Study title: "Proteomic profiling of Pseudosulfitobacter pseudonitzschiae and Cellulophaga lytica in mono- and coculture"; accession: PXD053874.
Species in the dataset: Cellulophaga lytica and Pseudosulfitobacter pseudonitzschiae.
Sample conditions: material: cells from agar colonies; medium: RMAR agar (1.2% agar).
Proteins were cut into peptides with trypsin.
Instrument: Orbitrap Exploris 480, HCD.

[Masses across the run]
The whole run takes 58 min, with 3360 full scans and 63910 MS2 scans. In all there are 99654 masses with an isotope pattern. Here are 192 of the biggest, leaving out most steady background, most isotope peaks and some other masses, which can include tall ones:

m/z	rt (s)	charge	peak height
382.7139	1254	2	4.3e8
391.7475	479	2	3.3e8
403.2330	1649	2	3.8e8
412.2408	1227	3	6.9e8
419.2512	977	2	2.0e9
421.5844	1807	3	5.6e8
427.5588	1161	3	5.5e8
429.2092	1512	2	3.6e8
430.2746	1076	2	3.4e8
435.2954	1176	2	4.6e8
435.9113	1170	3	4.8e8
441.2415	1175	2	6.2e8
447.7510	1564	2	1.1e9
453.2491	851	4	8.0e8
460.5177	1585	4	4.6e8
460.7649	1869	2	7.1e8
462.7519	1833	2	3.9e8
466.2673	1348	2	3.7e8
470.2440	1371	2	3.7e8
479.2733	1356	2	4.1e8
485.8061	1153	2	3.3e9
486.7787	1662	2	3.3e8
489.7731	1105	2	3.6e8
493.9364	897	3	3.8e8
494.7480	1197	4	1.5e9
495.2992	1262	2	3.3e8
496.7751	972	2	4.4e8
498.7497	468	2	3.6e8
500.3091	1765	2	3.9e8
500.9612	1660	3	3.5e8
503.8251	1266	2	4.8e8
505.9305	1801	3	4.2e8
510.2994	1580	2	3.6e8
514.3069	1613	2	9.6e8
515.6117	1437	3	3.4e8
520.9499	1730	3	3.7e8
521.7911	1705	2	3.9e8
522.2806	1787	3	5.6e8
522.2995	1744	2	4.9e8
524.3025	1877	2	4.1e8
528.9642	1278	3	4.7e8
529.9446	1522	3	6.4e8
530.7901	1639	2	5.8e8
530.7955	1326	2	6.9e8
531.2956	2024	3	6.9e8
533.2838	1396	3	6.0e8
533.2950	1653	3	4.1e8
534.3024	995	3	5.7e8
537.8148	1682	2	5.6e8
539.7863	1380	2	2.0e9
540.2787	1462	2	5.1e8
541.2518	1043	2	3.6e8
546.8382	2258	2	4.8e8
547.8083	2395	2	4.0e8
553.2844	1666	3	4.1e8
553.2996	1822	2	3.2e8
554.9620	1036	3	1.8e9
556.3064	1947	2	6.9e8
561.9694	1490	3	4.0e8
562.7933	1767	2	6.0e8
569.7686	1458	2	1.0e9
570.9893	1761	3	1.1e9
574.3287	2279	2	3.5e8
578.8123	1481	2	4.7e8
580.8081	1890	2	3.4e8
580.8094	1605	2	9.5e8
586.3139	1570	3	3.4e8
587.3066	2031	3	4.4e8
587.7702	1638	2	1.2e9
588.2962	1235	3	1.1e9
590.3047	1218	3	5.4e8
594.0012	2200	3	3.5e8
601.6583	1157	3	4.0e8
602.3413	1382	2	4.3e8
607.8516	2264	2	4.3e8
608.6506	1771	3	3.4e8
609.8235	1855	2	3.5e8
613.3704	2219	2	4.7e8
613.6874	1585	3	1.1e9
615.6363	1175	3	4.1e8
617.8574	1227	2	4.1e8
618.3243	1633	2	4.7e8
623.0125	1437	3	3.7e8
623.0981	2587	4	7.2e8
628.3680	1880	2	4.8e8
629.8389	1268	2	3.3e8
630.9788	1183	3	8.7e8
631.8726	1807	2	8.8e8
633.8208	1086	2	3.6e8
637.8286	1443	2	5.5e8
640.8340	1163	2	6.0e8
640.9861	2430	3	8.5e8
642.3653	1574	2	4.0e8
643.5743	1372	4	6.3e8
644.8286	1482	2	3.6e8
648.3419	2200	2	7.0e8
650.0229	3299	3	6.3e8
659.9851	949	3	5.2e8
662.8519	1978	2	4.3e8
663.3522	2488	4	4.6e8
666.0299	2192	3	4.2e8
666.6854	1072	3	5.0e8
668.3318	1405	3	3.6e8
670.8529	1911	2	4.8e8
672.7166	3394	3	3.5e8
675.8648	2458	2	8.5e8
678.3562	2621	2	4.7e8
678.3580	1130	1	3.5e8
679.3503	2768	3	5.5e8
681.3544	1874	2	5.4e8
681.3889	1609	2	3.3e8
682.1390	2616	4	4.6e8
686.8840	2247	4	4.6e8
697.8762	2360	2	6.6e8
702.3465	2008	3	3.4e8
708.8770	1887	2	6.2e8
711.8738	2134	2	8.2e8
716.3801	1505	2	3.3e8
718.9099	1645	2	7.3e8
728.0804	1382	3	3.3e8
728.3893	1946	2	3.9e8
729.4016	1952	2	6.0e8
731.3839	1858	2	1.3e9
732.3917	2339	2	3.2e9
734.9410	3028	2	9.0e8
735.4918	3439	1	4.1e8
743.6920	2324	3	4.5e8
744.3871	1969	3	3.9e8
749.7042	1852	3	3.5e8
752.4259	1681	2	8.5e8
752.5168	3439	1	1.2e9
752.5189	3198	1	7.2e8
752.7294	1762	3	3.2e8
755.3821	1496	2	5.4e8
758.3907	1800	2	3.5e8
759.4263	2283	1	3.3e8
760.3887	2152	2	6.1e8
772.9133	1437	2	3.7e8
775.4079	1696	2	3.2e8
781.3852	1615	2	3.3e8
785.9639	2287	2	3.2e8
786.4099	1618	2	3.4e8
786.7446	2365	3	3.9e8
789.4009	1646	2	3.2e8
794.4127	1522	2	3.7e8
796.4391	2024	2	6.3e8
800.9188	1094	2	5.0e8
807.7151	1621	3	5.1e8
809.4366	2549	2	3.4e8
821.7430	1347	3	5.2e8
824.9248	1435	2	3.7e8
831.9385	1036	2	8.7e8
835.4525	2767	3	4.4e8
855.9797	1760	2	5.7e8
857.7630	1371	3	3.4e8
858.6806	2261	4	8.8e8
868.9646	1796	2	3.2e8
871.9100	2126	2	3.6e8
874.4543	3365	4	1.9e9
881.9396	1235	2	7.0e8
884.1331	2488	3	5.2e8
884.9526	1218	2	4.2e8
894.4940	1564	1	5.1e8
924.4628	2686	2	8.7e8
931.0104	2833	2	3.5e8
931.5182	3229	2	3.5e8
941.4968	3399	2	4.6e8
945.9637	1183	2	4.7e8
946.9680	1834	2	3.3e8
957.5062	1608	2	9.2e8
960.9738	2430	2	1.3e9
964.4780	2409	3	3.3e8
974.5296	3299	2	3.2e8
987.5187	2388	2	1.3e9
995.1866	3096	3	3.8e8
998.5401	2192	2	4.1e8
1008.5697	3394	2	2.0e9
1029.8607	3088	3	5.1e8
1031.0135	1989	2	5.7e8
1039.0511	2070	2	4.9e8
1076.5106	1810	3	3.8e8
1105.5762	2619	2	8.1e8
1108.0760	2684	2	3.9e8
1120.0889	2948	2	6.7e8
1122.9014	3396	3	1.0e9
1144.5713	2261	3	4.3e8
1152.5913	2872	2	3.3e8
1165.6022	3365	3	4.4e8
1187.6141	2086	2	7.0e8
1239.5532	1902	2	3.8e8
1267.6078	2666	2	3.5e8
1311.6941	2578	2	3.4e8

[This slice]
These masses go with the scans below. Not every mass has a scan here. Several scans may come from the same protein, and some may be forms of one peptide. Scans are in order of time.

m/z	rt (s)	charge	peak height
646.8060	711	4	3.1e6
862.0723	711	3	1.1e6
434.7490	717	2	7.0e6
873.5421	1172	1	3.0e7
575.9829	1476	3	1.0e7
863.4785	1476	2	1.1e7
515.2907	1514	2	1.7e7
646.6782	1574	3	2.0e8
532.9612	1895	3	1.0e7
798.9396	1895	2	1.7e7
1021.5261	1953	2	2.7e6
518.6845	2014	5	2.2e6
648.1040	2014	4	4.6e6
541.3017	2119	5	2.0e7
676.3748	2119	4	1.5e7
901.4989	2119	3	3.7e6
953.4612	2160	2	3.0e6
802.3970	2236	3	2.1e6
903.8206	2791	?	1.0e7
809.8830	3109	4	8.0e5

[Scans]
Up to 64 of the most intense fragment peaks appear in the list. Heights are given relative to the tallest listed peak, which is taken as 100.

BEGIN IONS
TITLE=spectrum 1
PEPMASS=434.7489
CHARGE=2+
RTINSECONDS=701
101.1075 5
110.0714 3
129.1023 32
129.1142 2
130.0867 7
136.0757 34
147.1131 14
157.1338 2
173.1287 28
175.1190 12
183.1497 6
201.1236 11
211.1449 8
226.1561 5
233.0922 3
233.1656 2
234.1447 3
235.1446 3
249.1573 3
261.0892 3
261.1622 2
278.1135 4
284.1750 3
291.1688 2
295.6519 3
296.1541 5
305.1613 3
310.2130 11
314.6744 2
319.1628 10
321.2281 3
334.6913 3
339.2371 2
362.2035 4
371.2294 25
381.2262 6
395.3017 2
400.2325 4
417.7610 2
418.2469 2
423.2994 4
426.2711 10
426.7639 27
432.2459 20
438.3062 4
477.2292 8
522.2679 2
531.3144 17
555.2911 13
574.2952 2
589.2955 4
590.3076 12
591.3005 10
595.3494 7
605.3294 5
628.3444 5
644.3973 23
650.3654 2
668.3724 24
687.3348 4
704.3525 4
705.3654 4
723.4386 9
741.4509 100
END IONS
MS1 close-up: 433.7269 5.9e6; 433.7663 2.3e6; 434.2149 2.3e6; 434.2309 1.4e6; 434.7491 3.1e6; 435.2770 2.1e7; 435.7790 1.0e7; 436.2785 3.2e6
Explained peaks:
147.1131  y1 +K
284.1750  y2 +H
381.2262  y3 +P
555.2911  y5 +SS
668.3724  y6 +L
334.6913  y6++
201.1236  b2 +SL
129.1023  y1-H2O
130.0867  y1-NH3
650.3654  y6-H2O
173.1287  a2
101.1075  immonium K
110.0714  immonium H
Leading candidate: SLLSSPHK
Match confidence: 99%
Probable second peptide in the scan: KPLVIGDK [z=2] - b2 226.1561, y3 319.1628, y4 432.2459, b4 438.3062, y5 531.3144, y6 644.3973, b7 723.4386, y7 741.4509

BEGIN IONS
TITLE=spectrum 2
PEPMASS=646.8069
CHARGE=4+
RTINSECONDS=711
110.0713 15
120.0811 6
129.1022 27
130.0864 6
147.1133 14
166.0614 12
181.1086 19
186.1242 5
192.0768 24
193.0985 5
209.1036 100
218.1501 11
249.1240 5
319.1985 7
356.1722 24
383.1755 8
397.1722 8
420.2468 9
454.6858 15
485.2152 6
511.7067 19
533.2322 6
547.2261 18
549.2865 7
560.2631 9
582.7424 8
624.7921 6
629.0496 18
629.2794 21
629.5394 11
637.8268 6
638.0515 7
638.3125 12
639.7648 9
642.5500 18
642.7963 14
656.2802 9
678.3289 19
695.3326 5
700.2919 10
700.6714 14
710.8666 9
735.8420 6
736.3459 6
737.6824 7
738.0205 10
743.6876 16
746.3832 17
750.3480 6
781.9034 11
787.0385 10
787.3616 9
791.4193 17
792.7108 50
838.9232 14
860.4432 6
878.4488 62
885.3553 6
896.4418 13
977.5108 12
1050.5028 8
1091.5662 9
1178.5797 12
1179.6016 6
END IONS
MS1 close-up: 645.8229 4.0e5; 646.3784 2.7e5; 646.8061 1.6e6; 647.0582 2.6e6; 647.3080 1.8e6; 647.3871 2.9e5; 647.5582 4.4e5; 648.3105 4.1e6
Explained peaks:
147.1133  y1 +K
218.1501  y2 +A
319.1985  y3 +T
420.2468  y4 +T
549.2865  y5 +E
678.3289  y6 +E
791.4193  y7 +L
878.4488  y8 +S
977.5108  y9 +V
1091.5662  y10 +N
1178.5797  y11 +S
710.8666  y14++ +GGK
746.3832  y15++ +A
781.9034  y16++ +A
838.9232  y17++ +N
896.4418  y18++ +D
1050.5028  y22++
700.6714  y22+++
743.6876  y23+++ +E
792.7108  y24+++ +F
629.0496  y25++++ +H
209.1036  b2 +AH
356.1722  b3 +F
485.2152  b4 +E
656.2802  b7 +GGG
397.1722  b8++ +H
454.6858  b9++ +D
511.7067  b10++ +N
547.2261  b11++ +A
582.7424  b12++ +A
639.7648  b14++ +GG
129.1022  y1-H2O
130.0864  y1-NH3
860.4432  y8-H2O
181.1086  a2
642.5500  prec-NH3++++
186.1242  int. GK
110.0713  immonium H
120.0811  immonium F
642.7963  prec-NH3++++ M+1
Leading candidate: AHFEGGGHDNAAGGKSNVSLEETTAK
Match confidence: 99%

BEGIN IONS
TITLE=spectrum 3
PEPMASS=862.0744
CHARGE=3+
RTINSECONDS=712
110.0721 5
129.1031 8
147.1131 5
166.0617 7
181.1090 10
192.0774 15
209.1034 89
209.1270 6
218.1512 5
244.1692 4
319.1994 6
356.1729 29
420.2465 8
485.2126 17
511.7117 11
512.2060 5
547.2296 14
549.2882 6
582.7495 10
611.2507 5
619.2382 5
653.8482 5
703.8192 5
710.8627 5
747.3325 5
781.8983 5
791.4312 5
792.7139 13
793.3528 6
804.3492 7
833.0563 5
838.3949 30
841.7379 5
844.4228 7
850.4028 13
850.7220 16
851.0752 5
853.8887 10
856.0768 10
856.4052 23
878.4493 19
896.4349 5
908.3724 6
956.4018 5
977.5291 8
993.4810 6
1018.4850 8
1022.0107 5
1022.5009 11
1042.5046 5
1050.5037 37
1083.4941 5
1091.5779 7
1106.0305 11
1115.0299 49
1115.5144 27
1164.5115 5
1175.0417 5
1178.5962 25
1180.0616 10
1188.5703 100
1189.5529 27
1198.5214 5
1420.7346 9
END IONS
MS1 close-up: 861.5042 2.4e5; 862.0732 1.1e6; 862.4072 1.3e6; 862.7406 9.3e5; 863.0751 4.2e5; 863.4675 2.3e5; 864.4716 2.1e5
The same neutral mass as scan 2, at another charge and at about the same time. Shared peaks include scan 2's y9, y10, y11, y14++, y16++, y18++, y22++ and y24+++.
Explained peaks:
147.1131  y1 +K
218.1512  y2 +A
319.1994  y3 +T
420.2465  y4 +T
549.2882  y5 +E
878.4493  y8 +SLE
977.5291  y9 +V
1091.5779  y10 +N
1178.5962  y11 +S
653.8482  y12++ +K
1420.7346  y14 +GG
710.8627  y14++
781.8983  y16++ +AA
896.4349  y18++ +DN
993.4810  y20++ +GH
1022.0107  y21++ +G
1050.5037  y22++ +G
1115.0299  y23++ +E
1188.5703  y24++ +F
792.7139  y24+++
838.3949  y25+++ +H
209.1034  b2 +AH
356.1729  b3 +F
485.2126  b4 +E
793.3528  b8
908.3724  b9 +D
511.7117  b10++ +N
547.2296  b11++ +A
582.7495  b12++ +A
611.2507  b13++ +G
703.8192  b15++ +GK
747.3325  b16++ +S
804.3492  b17++ +N
853.8887  b18++ +V
129.1031  y1-H2O
1106.0305  y23-H2O++
1180.0616  y24-NH3++
1175.0417  b24-H2O++
181.1090  a2
856.0768  prec-H2O+++
856.4052  prec-NH3+++
110.0721  immonium H
Leading candidate: AHFEGGGHDNAAGGKSNVSLEETTAK
Match confidence: 99%

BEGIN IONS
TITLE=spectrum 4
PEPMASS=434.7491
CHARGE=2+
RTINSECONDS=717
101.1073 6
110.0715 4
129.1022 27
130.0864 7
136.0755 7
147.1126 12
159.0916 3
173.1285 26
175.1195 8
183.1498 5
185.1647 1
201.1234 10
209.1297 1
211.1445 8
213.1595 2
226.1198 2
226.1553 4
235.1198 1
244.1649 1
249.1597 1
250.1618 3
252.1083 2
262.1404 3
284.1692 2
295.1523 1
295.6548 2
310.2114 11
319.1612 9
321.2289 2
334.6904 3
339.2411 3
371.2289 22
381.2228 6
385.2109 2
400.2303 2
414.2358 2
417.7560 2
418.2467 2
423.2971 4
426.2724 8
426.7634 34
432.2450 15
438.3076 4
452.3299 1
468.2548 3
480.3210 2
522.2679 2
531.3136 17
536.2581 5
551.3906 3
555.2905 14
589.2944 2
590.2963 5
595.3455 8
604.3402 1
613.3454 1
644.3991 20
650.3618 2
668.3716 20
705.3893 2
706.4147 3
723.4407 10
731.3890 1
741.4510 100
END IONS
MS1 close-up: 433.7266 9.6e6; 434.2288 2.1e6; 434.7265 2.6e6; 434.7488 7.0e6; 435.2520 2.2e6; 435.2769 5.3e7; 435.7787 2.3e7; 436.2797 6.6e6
Same precursor as scan 1 and at about the same time. Shared peaks include that scan's b2, y1, y2, y3, y5, y6 and y6++.
Explained peaks:
147.1126  y1 +K
284.1692  y2 +H
381.2228  y3 +P
468.2548  y4 +S
555.2905  y5 +S
668.3716  y6 +L
334.6904  y6++
201.1234  b2 +SL
129.1022  y1-H2O
130.0864  y1-NH3
226.1198  y4-NH3++
650.3618  y6-H2O
173.1285  a2
385.2109  int. LSSP
101.1073  immonium K
110.0715  immonium H
Leading candidate: SLLSSPHK
Match confidence: 99%
Probable second peptide in the scan: KPLVIGDK [z=2] - b2 226.1553, y2 262.1404, y3 319.1612, b3 339.2411, y4 432.2450, b4 438.3076, y5 531.3136, b5 551.3906, y6 644.3991, b7 723.4407, y7 741.4510

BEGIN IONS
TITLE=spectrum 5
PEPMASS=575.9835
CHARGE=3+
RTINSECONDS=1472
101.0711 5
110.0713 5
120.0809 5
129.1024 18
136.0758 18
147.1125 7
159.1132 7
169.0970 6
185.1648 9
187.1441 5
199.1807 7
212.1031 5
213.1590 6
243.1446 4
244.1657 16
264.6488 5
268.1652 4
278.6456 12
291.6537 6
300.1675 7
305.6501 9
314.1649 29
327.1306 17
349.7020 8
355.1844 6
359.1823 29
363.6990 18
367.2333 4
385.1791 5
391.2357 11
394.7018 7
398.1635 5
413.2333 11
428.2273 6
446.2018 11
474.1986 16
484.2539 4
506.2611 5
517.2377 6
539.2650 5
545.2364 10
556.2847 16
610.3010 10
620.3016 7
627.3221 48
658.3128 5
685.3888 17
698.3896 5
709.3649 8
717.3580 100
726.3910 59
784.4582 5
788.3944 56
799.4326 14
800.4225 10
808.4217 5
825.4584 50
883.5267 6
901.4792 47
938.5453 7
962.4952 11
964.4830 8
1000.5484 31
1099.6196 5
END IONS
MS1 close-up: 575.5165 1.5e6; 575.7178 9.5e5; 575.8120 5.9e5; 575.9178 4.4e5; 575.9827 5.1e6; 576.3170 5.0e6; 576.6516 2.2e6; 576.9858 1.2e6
Explained peaks:
147.1125  y1 +K
244.1657  y2 +P
391.2357  y3 +F
506.2611  y4 +D
620.3016  y5 +N
717.3580  y6 +P
359.1823  y6++
788.3944  y7 +A
394.7018  y7++
901.4792  y8 +I
1000.5484  y9 +V
1099.6196  y10 +V
243.1446  b2 +NK
300.1675  b3 +G
428.2273  b4 +Q
556.2847  b5 +Q
278.6456  b5++
627.3221  b6 +A
314.1649  b6++
726.3910  b7 +V
363.6990  b7++
825.4584  b8 +V
413.2333  b8++
938.5453  b9 +I
129.1024  y1-H2O
610.3010  b6-NH3
305.6501  b6-NH3++
709.3649  b7-NH3
355.1844  b7-NH3++
169.0970  int. AP
185.1648  int. VI-CO
212.1031  int. PN
213.1590  int. VI
327.1306  int. PND
474.1986  int. PNDF
101.0711  immonium Q
120.0809  immonium F
Leading candidate: NKGQQAVVIAPNDFPK
Match confidence: 99%

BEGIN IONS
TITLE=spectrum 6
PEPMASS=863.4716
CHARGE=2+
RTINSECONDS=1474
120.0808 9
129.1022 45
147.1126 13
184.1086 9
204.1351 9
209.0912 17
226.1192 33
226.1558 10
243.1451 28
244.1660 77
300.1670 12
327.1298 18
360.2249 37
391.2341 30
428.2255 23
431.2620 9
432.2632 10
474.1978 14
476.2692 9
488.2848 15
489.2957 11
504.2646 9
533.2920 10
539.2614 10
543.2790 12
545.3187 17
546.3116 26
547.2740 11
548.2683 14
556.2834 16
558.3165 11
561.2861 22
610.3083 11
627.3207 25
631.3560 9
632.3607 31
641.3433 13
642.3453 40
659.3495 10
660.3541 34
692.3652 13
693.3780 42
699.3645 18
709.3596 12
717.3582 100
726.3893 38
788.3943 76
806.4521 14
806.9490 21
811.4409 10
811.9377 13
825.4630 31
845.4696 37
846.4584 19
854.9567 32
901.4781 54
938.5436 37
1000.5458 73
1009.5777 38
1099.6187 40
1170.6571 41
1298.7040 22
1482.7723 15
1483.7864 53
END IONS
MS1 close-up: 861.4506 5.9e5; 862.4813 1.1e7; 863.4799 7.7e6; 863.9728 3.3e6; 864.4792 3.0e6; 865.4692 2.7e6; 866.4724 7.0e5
Same neutral mass as scan 5, at another charge and at about the same time. Recurring here: that scan's y1, y2, y3, y6, y7, y8, y9 and y10.
Explained peaks:
147.1126  y1 +K
244.1660  y2 +P
391.2341  y3 +F
717.3582  y6 +PND
788.3943  y7 +A
901.4781  y8 +I
1000.5458  y9 +V
1099.6187  y10 +V
1170.6571  y11 +A
1298.7040  y12 +Q
1483.7864  y14 +GQ
806.4521  y15++ +K
243.1451  b2 +NK
300.1670  b3 +G
428.2255  b4 +Q
556.2834  b5 +Q
627.3207  b6 +A
726.3893  b7 +V
825.4630  b8 +V
938.5436  b9 +I
1009.5777  b10 +A
1482.7723  b14
129.1022  y1-H2O
226.1558  y2-H2O
641.3433  y12-NH3++
226.1192  b2-NH3
539.2614  b5-NH3
709.3596  b7-NH3
659.3495  b13-H2O++
854.9567  prec-NH3++
327.1298  int. PND
474.1978  int. PNDF
120.0808  immonium F
806.9490  y15++ M+1
Leading candidate: NKGQQAVVIAPNDFPK
Match confidence: 99%

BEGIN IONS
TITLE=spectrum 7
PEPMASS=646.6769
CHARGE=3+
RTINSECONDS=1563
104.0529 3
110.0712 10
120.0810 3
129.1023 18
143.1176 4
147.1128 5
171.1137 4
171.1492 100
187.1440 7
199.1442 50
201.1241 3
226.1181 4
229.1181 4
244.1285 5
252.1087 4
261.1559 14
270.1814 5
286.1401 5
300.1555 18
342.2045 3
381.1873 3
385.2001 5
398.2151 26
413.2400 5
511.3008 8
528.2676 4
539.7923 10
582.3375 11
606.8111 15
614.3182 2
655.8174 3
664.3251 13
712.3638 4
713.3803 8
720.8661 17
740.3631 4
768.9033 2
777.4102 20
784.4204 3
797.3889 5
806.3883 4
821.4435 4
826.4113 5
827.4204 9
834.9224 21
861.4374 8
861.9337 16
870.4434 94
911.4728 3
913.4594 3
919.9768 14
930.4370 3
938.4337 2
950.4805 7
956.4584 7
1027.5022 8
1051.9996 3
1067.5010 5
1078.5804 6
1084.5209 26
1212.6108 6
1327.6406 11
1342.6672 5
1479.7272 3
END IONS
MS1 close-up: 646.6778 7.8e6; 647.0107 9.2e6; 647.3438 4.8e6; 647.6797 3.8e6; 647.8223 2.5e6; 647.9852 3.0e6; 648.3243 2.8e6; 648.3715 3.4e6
Explained peaks:
147.1128  y1 +K
261.1559  y2 +N
398.2151  y3 +H
511.3008  y4 +I
582.3375  y5 +A
713.3803  y6 +M
827.4204  y7 +N
956.4584  y8 +E
1027.5022  y9 +A
1084.5209  y10 +G
1212.6108  y11 +K
606.8111  y11++
1327.6406  y12 +D
664.3251  y12++
720.8661  y13++ +I
777.4102  y14++ +L
834.9224  y15++ +D
870.4434  y16++ +A
919.9768  y17++ +V
199.1442  b2 +VV
270.1814  b3 +A
129.1023  y1-H2O
244.1285  y2-NH3
381.1873  y3-NH3
1067.5010  y10-NH3
655.8174  y12-NH3++
768.9033  y14-NH3++
826.4113  y15-NH3++
861.4374  y16-H2O++
861.9337  y16-NH3++
171.1492  a2
143.1176  int. VA-CO
171.1137  int. VA
201.1241  int. DL-CO
229.1181  int. DL
252.1087  int. HN
286.1401  int. VAD
300.1555  int. ADL
342.2045  int. DLI
413.2400  int. ADLI
104.0529  immonium M
110.0712  immonium H
Leading candidate: VVADLIDKGAENMAIHNK
Match confidence: 99%

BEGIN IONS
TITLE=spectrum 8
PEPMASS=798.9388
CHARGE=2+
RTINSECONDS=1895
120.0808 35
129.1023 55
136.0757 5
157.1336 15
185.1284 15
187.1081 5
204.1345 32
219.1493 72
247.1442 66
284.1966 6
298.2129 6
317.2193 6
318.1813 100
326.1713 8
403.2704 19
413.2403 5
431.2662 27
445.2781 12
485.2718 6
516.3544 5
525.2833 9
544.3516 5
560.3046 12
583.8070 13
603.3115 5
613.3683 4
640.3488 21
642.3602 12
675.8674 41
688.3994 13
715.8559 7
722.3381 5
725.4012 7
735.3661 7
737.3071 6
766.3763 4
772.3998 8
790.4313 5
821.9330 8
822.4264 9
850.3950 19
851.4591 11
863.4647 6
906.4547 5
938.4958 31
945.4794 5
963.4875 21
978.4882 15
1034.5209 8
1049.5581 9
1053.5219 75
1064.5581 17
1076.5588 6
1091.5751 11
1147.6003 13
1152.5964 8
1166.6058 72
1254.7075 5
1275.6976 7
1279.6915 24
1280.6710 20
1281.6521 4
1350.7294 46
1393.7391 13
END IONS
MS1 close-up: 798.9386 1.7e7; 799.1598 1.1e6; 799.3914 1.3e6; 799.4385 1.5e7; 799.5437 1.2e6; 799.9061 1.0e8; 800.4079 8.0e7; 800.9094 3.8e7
Explained peaks:
204.1345  y2 +KG
317.2193  y3 +L
445.2781  y4 +Q
560.3046  y5 +D
688.3994  y6 +K
851.4591  y7 +Y
938.4958  y8 +S
1053.5219  y9 +D
1166.6058  y10 +L
583.8070  y10++
1279.6915  y11 +L
640.3488  y11++
1350.7294  y12 +A
675.8674  y12++
725.4012  y13++ +V
247.1442  b2 +FV
318.1813  b3 +A
431.2662  b4 +L
544.3516  b5 +L
1152.5964  b10
1393.7391  b12 +QL
187.1081  y2-NH3
219.1493  a2
403.2704  a4
516.3544  a5
157.1336  int. AL-CO
185.1284  int. AL
284.1966  int. VAL
298.2129  int. ALL
413.2403  int. ALLD
485.2718  int. KDQL
120.0808  immonium F
136.0757  immonium Y
Leading candidate: FVALLDSYKDQLKG
Match confidence: 99%

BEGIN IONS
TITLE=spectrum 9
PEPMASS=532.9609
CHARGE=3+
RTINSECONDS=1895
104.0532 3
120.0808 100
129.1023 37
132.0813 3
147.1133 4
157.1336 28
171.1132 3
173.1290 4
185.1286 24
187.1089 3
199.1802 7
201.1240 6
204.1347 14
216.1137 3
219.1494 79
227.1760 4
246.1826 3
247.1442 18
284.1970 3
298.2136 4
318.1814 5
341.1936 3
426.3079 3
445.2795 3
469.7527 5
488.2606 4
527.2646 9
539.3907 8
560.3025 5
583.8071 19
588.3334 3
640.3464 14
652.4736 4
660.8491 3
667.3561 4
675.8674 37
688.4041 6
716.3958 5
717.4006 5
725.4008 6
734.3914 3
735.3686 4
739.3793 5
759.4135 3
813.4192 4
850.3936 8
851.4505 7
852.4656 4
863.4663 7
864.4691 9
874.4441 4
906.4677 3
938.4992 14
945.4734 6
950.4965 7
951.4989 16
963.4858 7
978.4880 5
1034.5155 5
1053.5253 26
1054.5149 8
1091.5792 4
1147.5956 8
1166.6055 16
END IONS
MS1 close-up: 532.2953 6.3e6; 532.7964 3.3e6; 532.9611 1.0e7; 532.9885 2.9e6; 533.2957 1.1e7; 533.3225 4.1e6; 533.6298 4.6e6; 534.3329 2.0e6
Same neutral mass as scan 8, at another charge and at about the same time. The peaks in common include that scan's y7, y8, y9, y10, y10++, y11++, y12++ and y13++.
Explained peaks:
204.1347  y2 +KG
445.2795  y4 +QL
560.3025  y5 +D
688.4041  y6 +K
851.4505  y7 +Y
938.4992  y8 +S
469.7527  y8++
1053.5253  y9 +D
527.2646  y9++
1166.6055  y10 +L
583.8071  y10++
640.3464  y11++ +L
675.8674  y12++ +A
725.4008  y13++ +V
247.1442  b2 +FV
318.1814  b3 +A
187.1089  y2-NH3
667.3561  y12-NH3++
716.3958  y13-H2O++
219.1494  a2
157.1336  int. AL-CO
171.1132  int. VA
185.1286  int. AL
199.1802  int. LL-CO
227.1760  int. LL
284.1970  int. VAL
298.2136  int. ALL
120.0808  immonium F
Leading candidate: FVALLDSYKDQLKG
Match confidence: 99%
Probable second peptide in the scan: KALILLADGTIFHGK [z=3] - y1 147.1133, y3 341.1936, b4 426.3079, y4 488.2606, b5 539.3907, b6 652.4736, y7 759.4135, y8 874.4441, y9 945.4734

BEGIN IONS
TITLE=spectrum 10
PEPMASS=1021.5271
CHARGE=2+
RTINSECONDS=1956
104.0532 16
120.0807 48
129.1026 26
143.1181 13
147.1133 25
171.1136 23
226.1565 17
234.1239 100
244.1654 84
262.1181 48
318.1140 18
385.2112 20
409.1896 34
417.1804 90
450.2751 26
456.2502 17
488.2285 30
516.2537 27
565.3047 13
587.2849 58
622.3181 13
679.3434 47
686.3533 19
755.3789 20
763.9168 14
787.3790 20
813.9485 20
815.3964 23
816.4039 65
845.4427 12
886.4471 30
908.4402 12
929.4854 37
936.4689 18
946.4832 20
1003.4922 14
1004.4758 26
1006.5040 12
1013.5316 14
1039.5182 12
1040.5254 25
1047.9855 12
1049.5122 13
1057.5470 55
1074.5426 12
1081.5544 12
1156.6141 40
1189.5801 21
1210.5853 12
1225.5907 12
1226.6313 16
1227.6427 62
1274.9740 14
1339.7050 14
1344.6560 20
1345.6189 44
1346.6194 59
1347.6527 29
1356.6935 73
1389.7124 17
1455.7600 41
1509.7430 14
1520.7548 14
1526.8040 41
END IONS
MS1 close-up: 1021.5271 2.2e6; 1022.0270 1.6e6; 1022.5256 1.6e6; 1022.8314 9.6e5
Explained peaks: none
Leading candidate: no peptide assigned

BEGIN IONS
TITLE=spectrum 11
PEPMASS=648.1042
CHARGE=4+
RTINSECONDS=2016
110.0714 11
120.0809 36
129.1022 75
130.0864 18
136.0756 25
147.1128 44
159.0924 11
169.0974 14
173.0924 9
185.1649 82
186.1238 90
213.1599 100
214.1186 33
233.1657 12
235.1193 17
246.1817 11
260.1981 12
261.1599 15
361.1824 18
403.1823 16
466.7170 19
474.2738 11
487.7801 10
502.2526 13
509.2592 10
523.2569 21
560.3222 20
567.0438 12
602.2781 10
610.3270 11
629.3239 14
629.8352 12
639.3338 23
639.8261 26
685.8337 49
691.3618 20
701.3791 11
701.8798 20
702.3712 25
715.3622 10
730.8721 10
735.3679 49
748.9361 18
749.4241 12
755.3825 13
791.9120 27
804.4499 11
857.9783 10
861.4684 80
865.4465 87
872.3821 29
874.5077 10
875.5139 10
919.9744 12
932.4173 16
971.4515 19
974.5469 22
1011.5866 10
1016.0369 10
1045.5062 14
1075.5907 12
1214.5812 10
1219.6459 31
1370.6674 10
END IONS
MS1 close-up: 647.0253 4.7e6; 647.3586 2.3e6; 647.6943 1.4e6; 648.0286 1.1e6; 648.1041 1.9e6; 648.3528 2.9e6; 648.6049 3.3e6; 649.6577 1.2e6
Explained peaks:
147.1128  y1 +K
260.1981  y2 +L
560.3222  y4 +HY
691.3618  y5 +M
804.4499  y6 +L
861.4684  y7 +G
974.5469  y8 +L
487.7801  y8++
1075.5907  y9 +T
1219.6459  y11 +GS
610.3270  y11++
755.3825  y21+++
213.1599  b2 +VI
629.3239  b12++
129.1022  y1-H2O
130.0864  y1-NH3
185.1649  a2
110.0714  immonium H
136.0756  immonium Y
Leading candidate: VIIPHKNPDGDAIGSTLGLMHYLK
Match confidence: 99%

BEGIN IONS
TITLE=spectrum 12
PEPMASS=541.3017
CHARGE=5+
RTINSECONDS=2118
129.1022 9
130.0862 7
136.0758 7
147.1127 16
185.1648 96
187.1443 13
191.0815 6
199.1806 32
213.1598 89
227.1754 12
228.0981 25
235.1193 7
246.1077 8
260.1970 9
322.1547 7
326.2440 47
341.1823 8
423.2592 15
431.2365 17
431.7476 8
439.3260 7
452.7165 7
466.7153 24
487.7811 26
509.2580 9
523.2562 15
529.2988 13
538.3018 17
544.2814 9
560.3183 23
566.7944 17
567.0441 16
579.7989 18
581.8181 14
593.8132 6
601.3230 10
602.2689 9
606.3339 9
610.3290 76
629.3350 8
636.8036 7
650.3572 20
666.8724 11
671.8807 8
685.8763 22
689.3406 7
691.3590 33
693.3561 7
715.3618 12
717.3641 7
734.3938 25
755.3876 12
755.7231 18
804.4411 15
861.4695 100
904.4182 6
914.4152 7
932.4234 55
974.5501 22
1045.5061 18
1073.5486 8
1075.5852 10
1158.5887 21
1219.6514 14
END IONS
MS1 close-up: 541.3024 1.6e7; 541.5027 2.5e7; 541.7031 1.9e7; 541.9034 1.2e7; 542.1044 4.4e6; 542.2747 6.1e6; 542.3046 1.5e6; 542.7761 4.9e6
Compared with scan 11, this peptide measures about 113.08 Da heavier. The peaks in common include that scan's y5, y6, y7, y8, y8++, y11, y11++ and y21+++. Moved by the same mass, divided by the ion's charge: scan 11's b2 to 326.2440 (b3 here), b12++ to 685.8763 (b13++ here).
Explained peaks:
147.1127  y1 +K
260.1970  y2 +L
423.2592  y3 +Y
560.3183  y4 +H
691.3590  y5 +M
804.4411  y6 +L
861.4695  y7 +G
431.2365  y7++
974.5501  y8 +L
487.7811  y8++
538.3018  y9++ +T
581.8181  y10++ +S
1219.6514  y11 +G
610.3290  y11++
666.8724  y12++ +I
755.3876  y21+++
213.1598  b2 +IV
326.2440  b3 +I
439.3260  b4 +I
650.3572  b12++
685.8763  b13++ +A
129.1022  y1-H2O
130.0862  y1-NH3
529.2988  y9-H2O++
601.3230  y11-H2O++
185.1648  a2
199.1806  int. II-CO
227.1754  int. II
228.0981  int. GST-H2O
235.1193  int. PH
246.1077  int. GST
689.3406  int. PHKNPD
136.0758  immonium Y
755.7231  y21+++ M+1
Leading candidate: IVIIPHKNPDGDAIGSTLGLMHYLK
Match confidence: 99%

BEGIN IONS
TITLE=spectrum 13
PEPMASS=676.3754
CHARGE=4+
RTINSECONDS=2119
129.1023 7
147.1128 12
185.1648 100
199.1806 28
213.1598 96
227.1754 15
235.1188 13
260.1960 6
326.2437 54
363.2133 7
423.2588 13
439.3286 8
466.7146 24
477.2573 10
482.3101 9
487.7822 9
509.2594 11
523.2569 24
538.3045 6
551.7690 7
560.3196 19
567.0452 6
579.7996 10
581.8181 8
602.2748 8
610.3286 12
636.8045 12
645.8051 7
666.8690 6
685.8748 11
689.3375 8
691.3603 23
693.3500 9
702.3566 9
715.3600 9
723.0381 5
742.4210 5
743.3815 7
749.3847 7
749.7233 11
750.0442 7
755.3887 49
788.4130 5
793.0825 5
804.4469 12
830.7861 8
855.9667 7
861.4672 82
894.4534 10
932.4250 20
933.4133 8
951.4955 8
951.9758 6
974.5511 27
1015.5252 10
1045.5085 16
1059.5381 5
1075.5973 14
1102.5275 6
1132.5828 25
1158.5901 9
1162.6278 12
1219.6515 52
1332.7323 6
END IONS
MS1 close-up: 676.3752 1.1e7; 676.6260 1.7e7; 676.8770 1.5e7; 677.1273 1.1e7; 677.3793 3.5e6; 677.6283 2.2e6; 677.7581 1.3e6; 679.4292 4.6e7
The same neutral mass as scan 12, in a different charge state and at about the same time. Recurring here: scan 12's y8, y8++, y9++, y10++, y11, y11++, y12++ and y21+++.
Explained peaks:
147.1128  y1 +K
260.1960  y2 +L
423.2588  y3 +Y
560.3196  y4 +H
691.3603  y5 +M
804.4469  y6 +L
861.4672  y7 +G
974.5511  y8 +L
487.7822  y8++
1075.5973  y9 +T
538.3045  y9++
1162.6278  y10 +S
581.8181  y10++
1219.6515  y11 +G
610.3286  y11++
1332.7323  y12 +I
666.8690  y12++
788.4130  y15++ +GDA
894.4534  y17++ +PD
1015.5252  y19++ +KN
723.0381  y20+++ +H
1132.5828  y21++ +P
755.3887  y21+++
793.0825  y22+++ +I
213.1598  b2 +IV
326.2437  b3 +I
439.3286  b4 +I
685.8748  b13++
742.4210  b14++ +I
129.1023  y1-H2O
855.9667  b17-H2O++
185.1648  a2
199.1806  int. II-CO
227.1754  int. II
235.1188  int. PH
363.2133  int. PHK
477.2573  int. PHKN
689.3375  int. PHKNPD
Leading candidate: IVIIPHKNPDGDAIGSTLGLMHYLK
Match confidence: 99%

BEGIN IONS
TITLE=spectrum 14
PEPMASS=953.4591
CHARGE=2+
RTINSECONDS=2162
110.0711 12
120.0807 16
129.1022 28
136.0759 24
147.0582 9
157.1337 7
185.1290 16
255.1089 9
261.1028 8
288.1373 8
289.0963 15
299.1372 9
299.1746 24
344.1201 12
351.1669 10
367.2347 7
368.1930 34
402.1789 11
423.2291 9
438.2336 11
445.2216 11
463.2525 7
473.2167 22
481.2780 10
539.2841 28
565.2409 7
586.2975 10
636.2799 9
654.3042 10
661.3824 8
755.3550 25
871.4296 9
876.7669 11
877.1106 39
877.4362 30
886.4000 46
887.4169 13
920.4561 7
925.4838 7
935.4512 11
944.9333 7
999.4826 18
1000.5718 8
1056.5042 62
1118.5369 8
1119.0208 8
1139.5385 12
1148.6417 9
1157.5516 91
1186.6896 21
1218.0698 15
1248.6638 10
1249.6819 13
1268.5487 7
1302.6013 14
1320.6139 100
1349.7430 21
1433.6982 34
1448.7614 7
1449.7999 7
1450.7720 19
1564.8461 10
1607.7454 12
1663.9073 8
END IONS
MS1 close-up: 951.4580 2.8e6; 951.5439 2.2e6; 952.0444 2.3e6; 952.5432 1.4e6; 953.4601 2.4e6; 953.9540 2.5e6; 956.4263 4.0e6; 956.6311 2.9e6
Explained peaks:
438.2336  y4
539.2841  y5 +T
654.3042  y6 +D
755.3550  y7 +T
886.4000  y8 +M
999.4826  y9 +I
1056.5042  y10 +G
1157.5516  y11 +T
1320.6139  y12 +Y
1433.6982  y13 +L
1607.7454  y14 +C[+71.0371]
185.1290  b2 +IA
299.1746  b3 +N
473.2167  b4 +C[+71.0371]
586.2975  b5 +L
129.1022  y1-H2O
1139.5385  y11-H2O
1302.6013  y12-H2O
157.1337  a2
445.2216  a4
944.9333  prec-NH3++
261.1028  int. NC[+71.0371]-CO
288.1373  int. C[+71.0371]L
289.0963  int. NC[+71.0371]
402.1789  int. NC[+71.0371]L
565.2409  int. NC[+71.0371]LY
120.0807  immonium F
136.0759  immonium Y
Leading candidate: IANC[+71.0371]LYTGIMTDTGSFK
Match confidence: 90%

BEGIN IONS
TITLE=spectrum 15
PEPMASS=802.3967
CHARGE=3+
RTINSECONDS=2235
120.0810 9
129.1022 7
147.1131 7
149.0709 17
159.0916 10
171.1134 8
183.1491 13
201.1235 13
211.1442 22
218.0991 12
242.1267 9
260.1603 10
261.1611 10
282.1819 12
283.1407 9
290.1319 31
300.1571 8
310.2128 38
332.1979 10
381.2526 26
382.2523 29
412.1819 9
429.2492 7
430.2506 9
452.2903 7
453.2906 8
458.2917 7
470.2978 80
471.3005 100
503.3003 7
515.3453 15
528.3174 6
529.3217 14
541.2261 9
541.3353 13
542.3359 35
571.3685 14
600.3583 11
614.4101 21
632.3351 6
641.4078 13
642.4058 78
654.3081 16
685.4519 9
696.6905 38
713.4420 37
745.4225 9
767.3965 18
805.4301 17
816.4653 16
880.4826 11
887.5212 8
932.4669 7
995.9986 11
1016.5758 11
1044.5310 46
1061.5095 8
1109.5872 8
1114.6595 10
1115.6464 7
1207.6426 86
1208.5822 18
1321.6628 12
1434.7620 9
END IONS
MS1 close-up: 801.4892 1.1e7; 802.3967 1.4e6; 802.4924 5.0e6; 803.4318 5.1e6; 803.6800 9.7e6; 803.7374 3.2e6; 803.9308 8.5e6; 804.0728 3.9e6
Explained peaks:
147.1131  y1 +K
932.4669  y8
1061.5095  y9 +E
1208.5822  y10 +F
1321.6628  y11 +I
1434.7620  y12 +I
995.9986  y17++
1044.5310  y18++ +P
696.6905  y18+++
129.1022  y1-H2O
290.1319  a2
120.0810  immonium F
159.0916  immonium W
Leading candidate: WMPGQEEIIIFENDKEVAEK
Match confidence: 90%

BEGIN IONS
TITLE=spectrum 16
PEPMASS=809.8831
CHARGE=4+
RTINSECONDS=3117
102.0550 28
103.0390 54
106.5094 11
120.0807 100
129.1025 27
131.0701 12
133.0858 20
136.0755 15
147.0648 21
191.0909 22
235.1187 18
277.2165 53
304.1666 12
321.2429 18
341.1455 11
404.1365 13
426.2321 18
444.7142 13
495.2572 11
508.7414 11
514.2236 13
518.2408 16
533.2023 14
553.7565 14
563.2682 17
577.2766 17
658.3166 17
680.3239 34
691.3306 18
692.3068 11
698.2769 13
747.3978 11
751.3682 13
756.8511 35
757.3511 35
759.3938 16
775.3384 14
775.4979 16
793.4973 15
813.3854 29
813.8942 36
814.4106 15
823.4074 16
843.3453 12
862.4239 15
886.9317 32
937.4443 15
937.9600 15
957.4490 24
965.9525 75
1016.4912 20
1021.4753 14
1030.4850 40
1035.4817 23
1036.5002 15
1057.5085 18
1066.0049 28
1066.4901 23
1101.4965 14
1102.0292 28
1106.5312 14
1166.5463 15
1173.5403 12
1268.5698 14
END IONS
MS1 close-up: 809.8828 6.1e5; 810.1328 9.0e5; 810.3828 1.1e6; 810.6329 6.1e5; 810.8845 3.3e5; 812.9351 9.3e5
Explained peaks:
680.3239  y6
751.3682  y7 +A
1016.4912  y9 +HQ
508.7414  y9++
577.2766  y10++ +H
1268.5698  y11 +D
691.3306  y12++ +I
756.8511  y13++ +M
813.3854  y14++ +I
886.9317  y15++ +F
937.4443  y16++ +T
965.9525  y17++ +G
1030.4850  y18++ +E
1066.0049  y19++ +A
1101.4965  y20++ +A
304.1666  b3 +VGF
563.2682  b5 +MQ
692.3068  b6 +E
1035.4817  b9 +TLE
1106.5312  b10 +A
957.4490  y17-NH3++
1021.4753  y18-H2O++
775.3384  b7-H2O
1102.0292  b20-H2O++
129.1025  a2
102.0550  immonium E
120.0807  immonium F
136.0755  immonium Y
757.3511  y13++ M+1
813.8942  y14++ M+1
Leading candidate: VGFMQETLEAAEGTFIMIDHHQAPSDYAK
Match confidence: 99%

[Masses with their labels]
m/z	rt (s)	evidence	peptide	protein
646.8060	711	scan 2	AHFEGGGHDNAAGGKSNVSLEETTAK	Phosphoesterase RecJ domain protein (F0RH63)
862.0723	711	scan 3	AHFEGGGHDNAAGGKSNVSLEETTAK	Phosphoesterase RecJ domain protein (F0RH63)
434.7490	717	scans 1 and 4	SLLSSPHK	Phosphoesterase RecJ domain protein (F0RH63)
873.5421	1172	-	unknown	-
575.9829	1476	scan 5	NKGQQAVVIAPNDFPK	Phosphoesterase RecJ domain protein (F0RH63)
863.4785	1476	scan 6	NKGQQAVVIAPNDFPK	Phosphoesterase RecJ domain protein (F0RH63)
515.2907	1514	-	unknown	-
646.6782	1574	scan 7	VVADLIDKGAENMAIHNK	Phosphoesterase RecJ domain protein (F0RH63)
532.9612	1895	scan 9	FVALLDSYKDQLKG	Phosphoesterase RecJ domain protein (F0RH63)
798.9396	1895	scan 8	FVALLDSYKDQLKG	Phosphoesterase RecJ domain protein (F0RH63)
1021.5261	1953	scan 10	unknown	-
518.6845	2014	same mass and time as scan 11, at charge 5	VIIPHKNPDGDAIGSTLGLMHYLK	Phosphoesterase RecJ domain protein (F0RH63)
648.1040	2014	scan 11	VIIPHKNPDGDAIGSTLGLMHYLK	Phosphoesterase RecJ domain protein (F0RH63)
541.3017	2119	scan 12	IVIIPHKNPDGDAIGSTLGLMHYLK	Phosphoesterase RecJ domain protein (F0RH63)
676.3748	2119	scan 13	IVIIPHKNPDGDAIGSTLGLMHYLK	Phosphoesterase RecJ domain protein (F0RH63)
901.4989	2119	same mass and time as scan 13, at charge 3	IVIIPHKNPDGDAIGSTLGLMHYLK	Phosphoesterase RecJ domain protein (F0RH63)
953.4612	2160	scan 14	IANC[+71.0371]LYTGIMTDTGSFK	Phosphoesterase RecJ domain protein (F0RH63)
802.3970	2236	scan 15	WMPGQEEIIIFENDKEVAEK	Phosphoesterase RecJ domain protein (F0RH63)
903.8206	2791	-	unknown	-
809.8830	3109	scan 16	VGFMQETLEAAEGTFIMIDHHQAPSDYAK	Phosphoesterase RecJ domain protein (F0RH63)

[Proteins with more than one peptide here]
- Scans 1, 2, 3, 4, 5, 6, 7, 8, 9, 11, 12, 13, 14, 15 and 16: 10 peptides of Phosphoesterase RecJ domain protein (Celly_0266, F0RH63). These scans cover residues 11-59, 63-82, 101-129, 162-178, 189-206 and 300-339 of its 339 residues.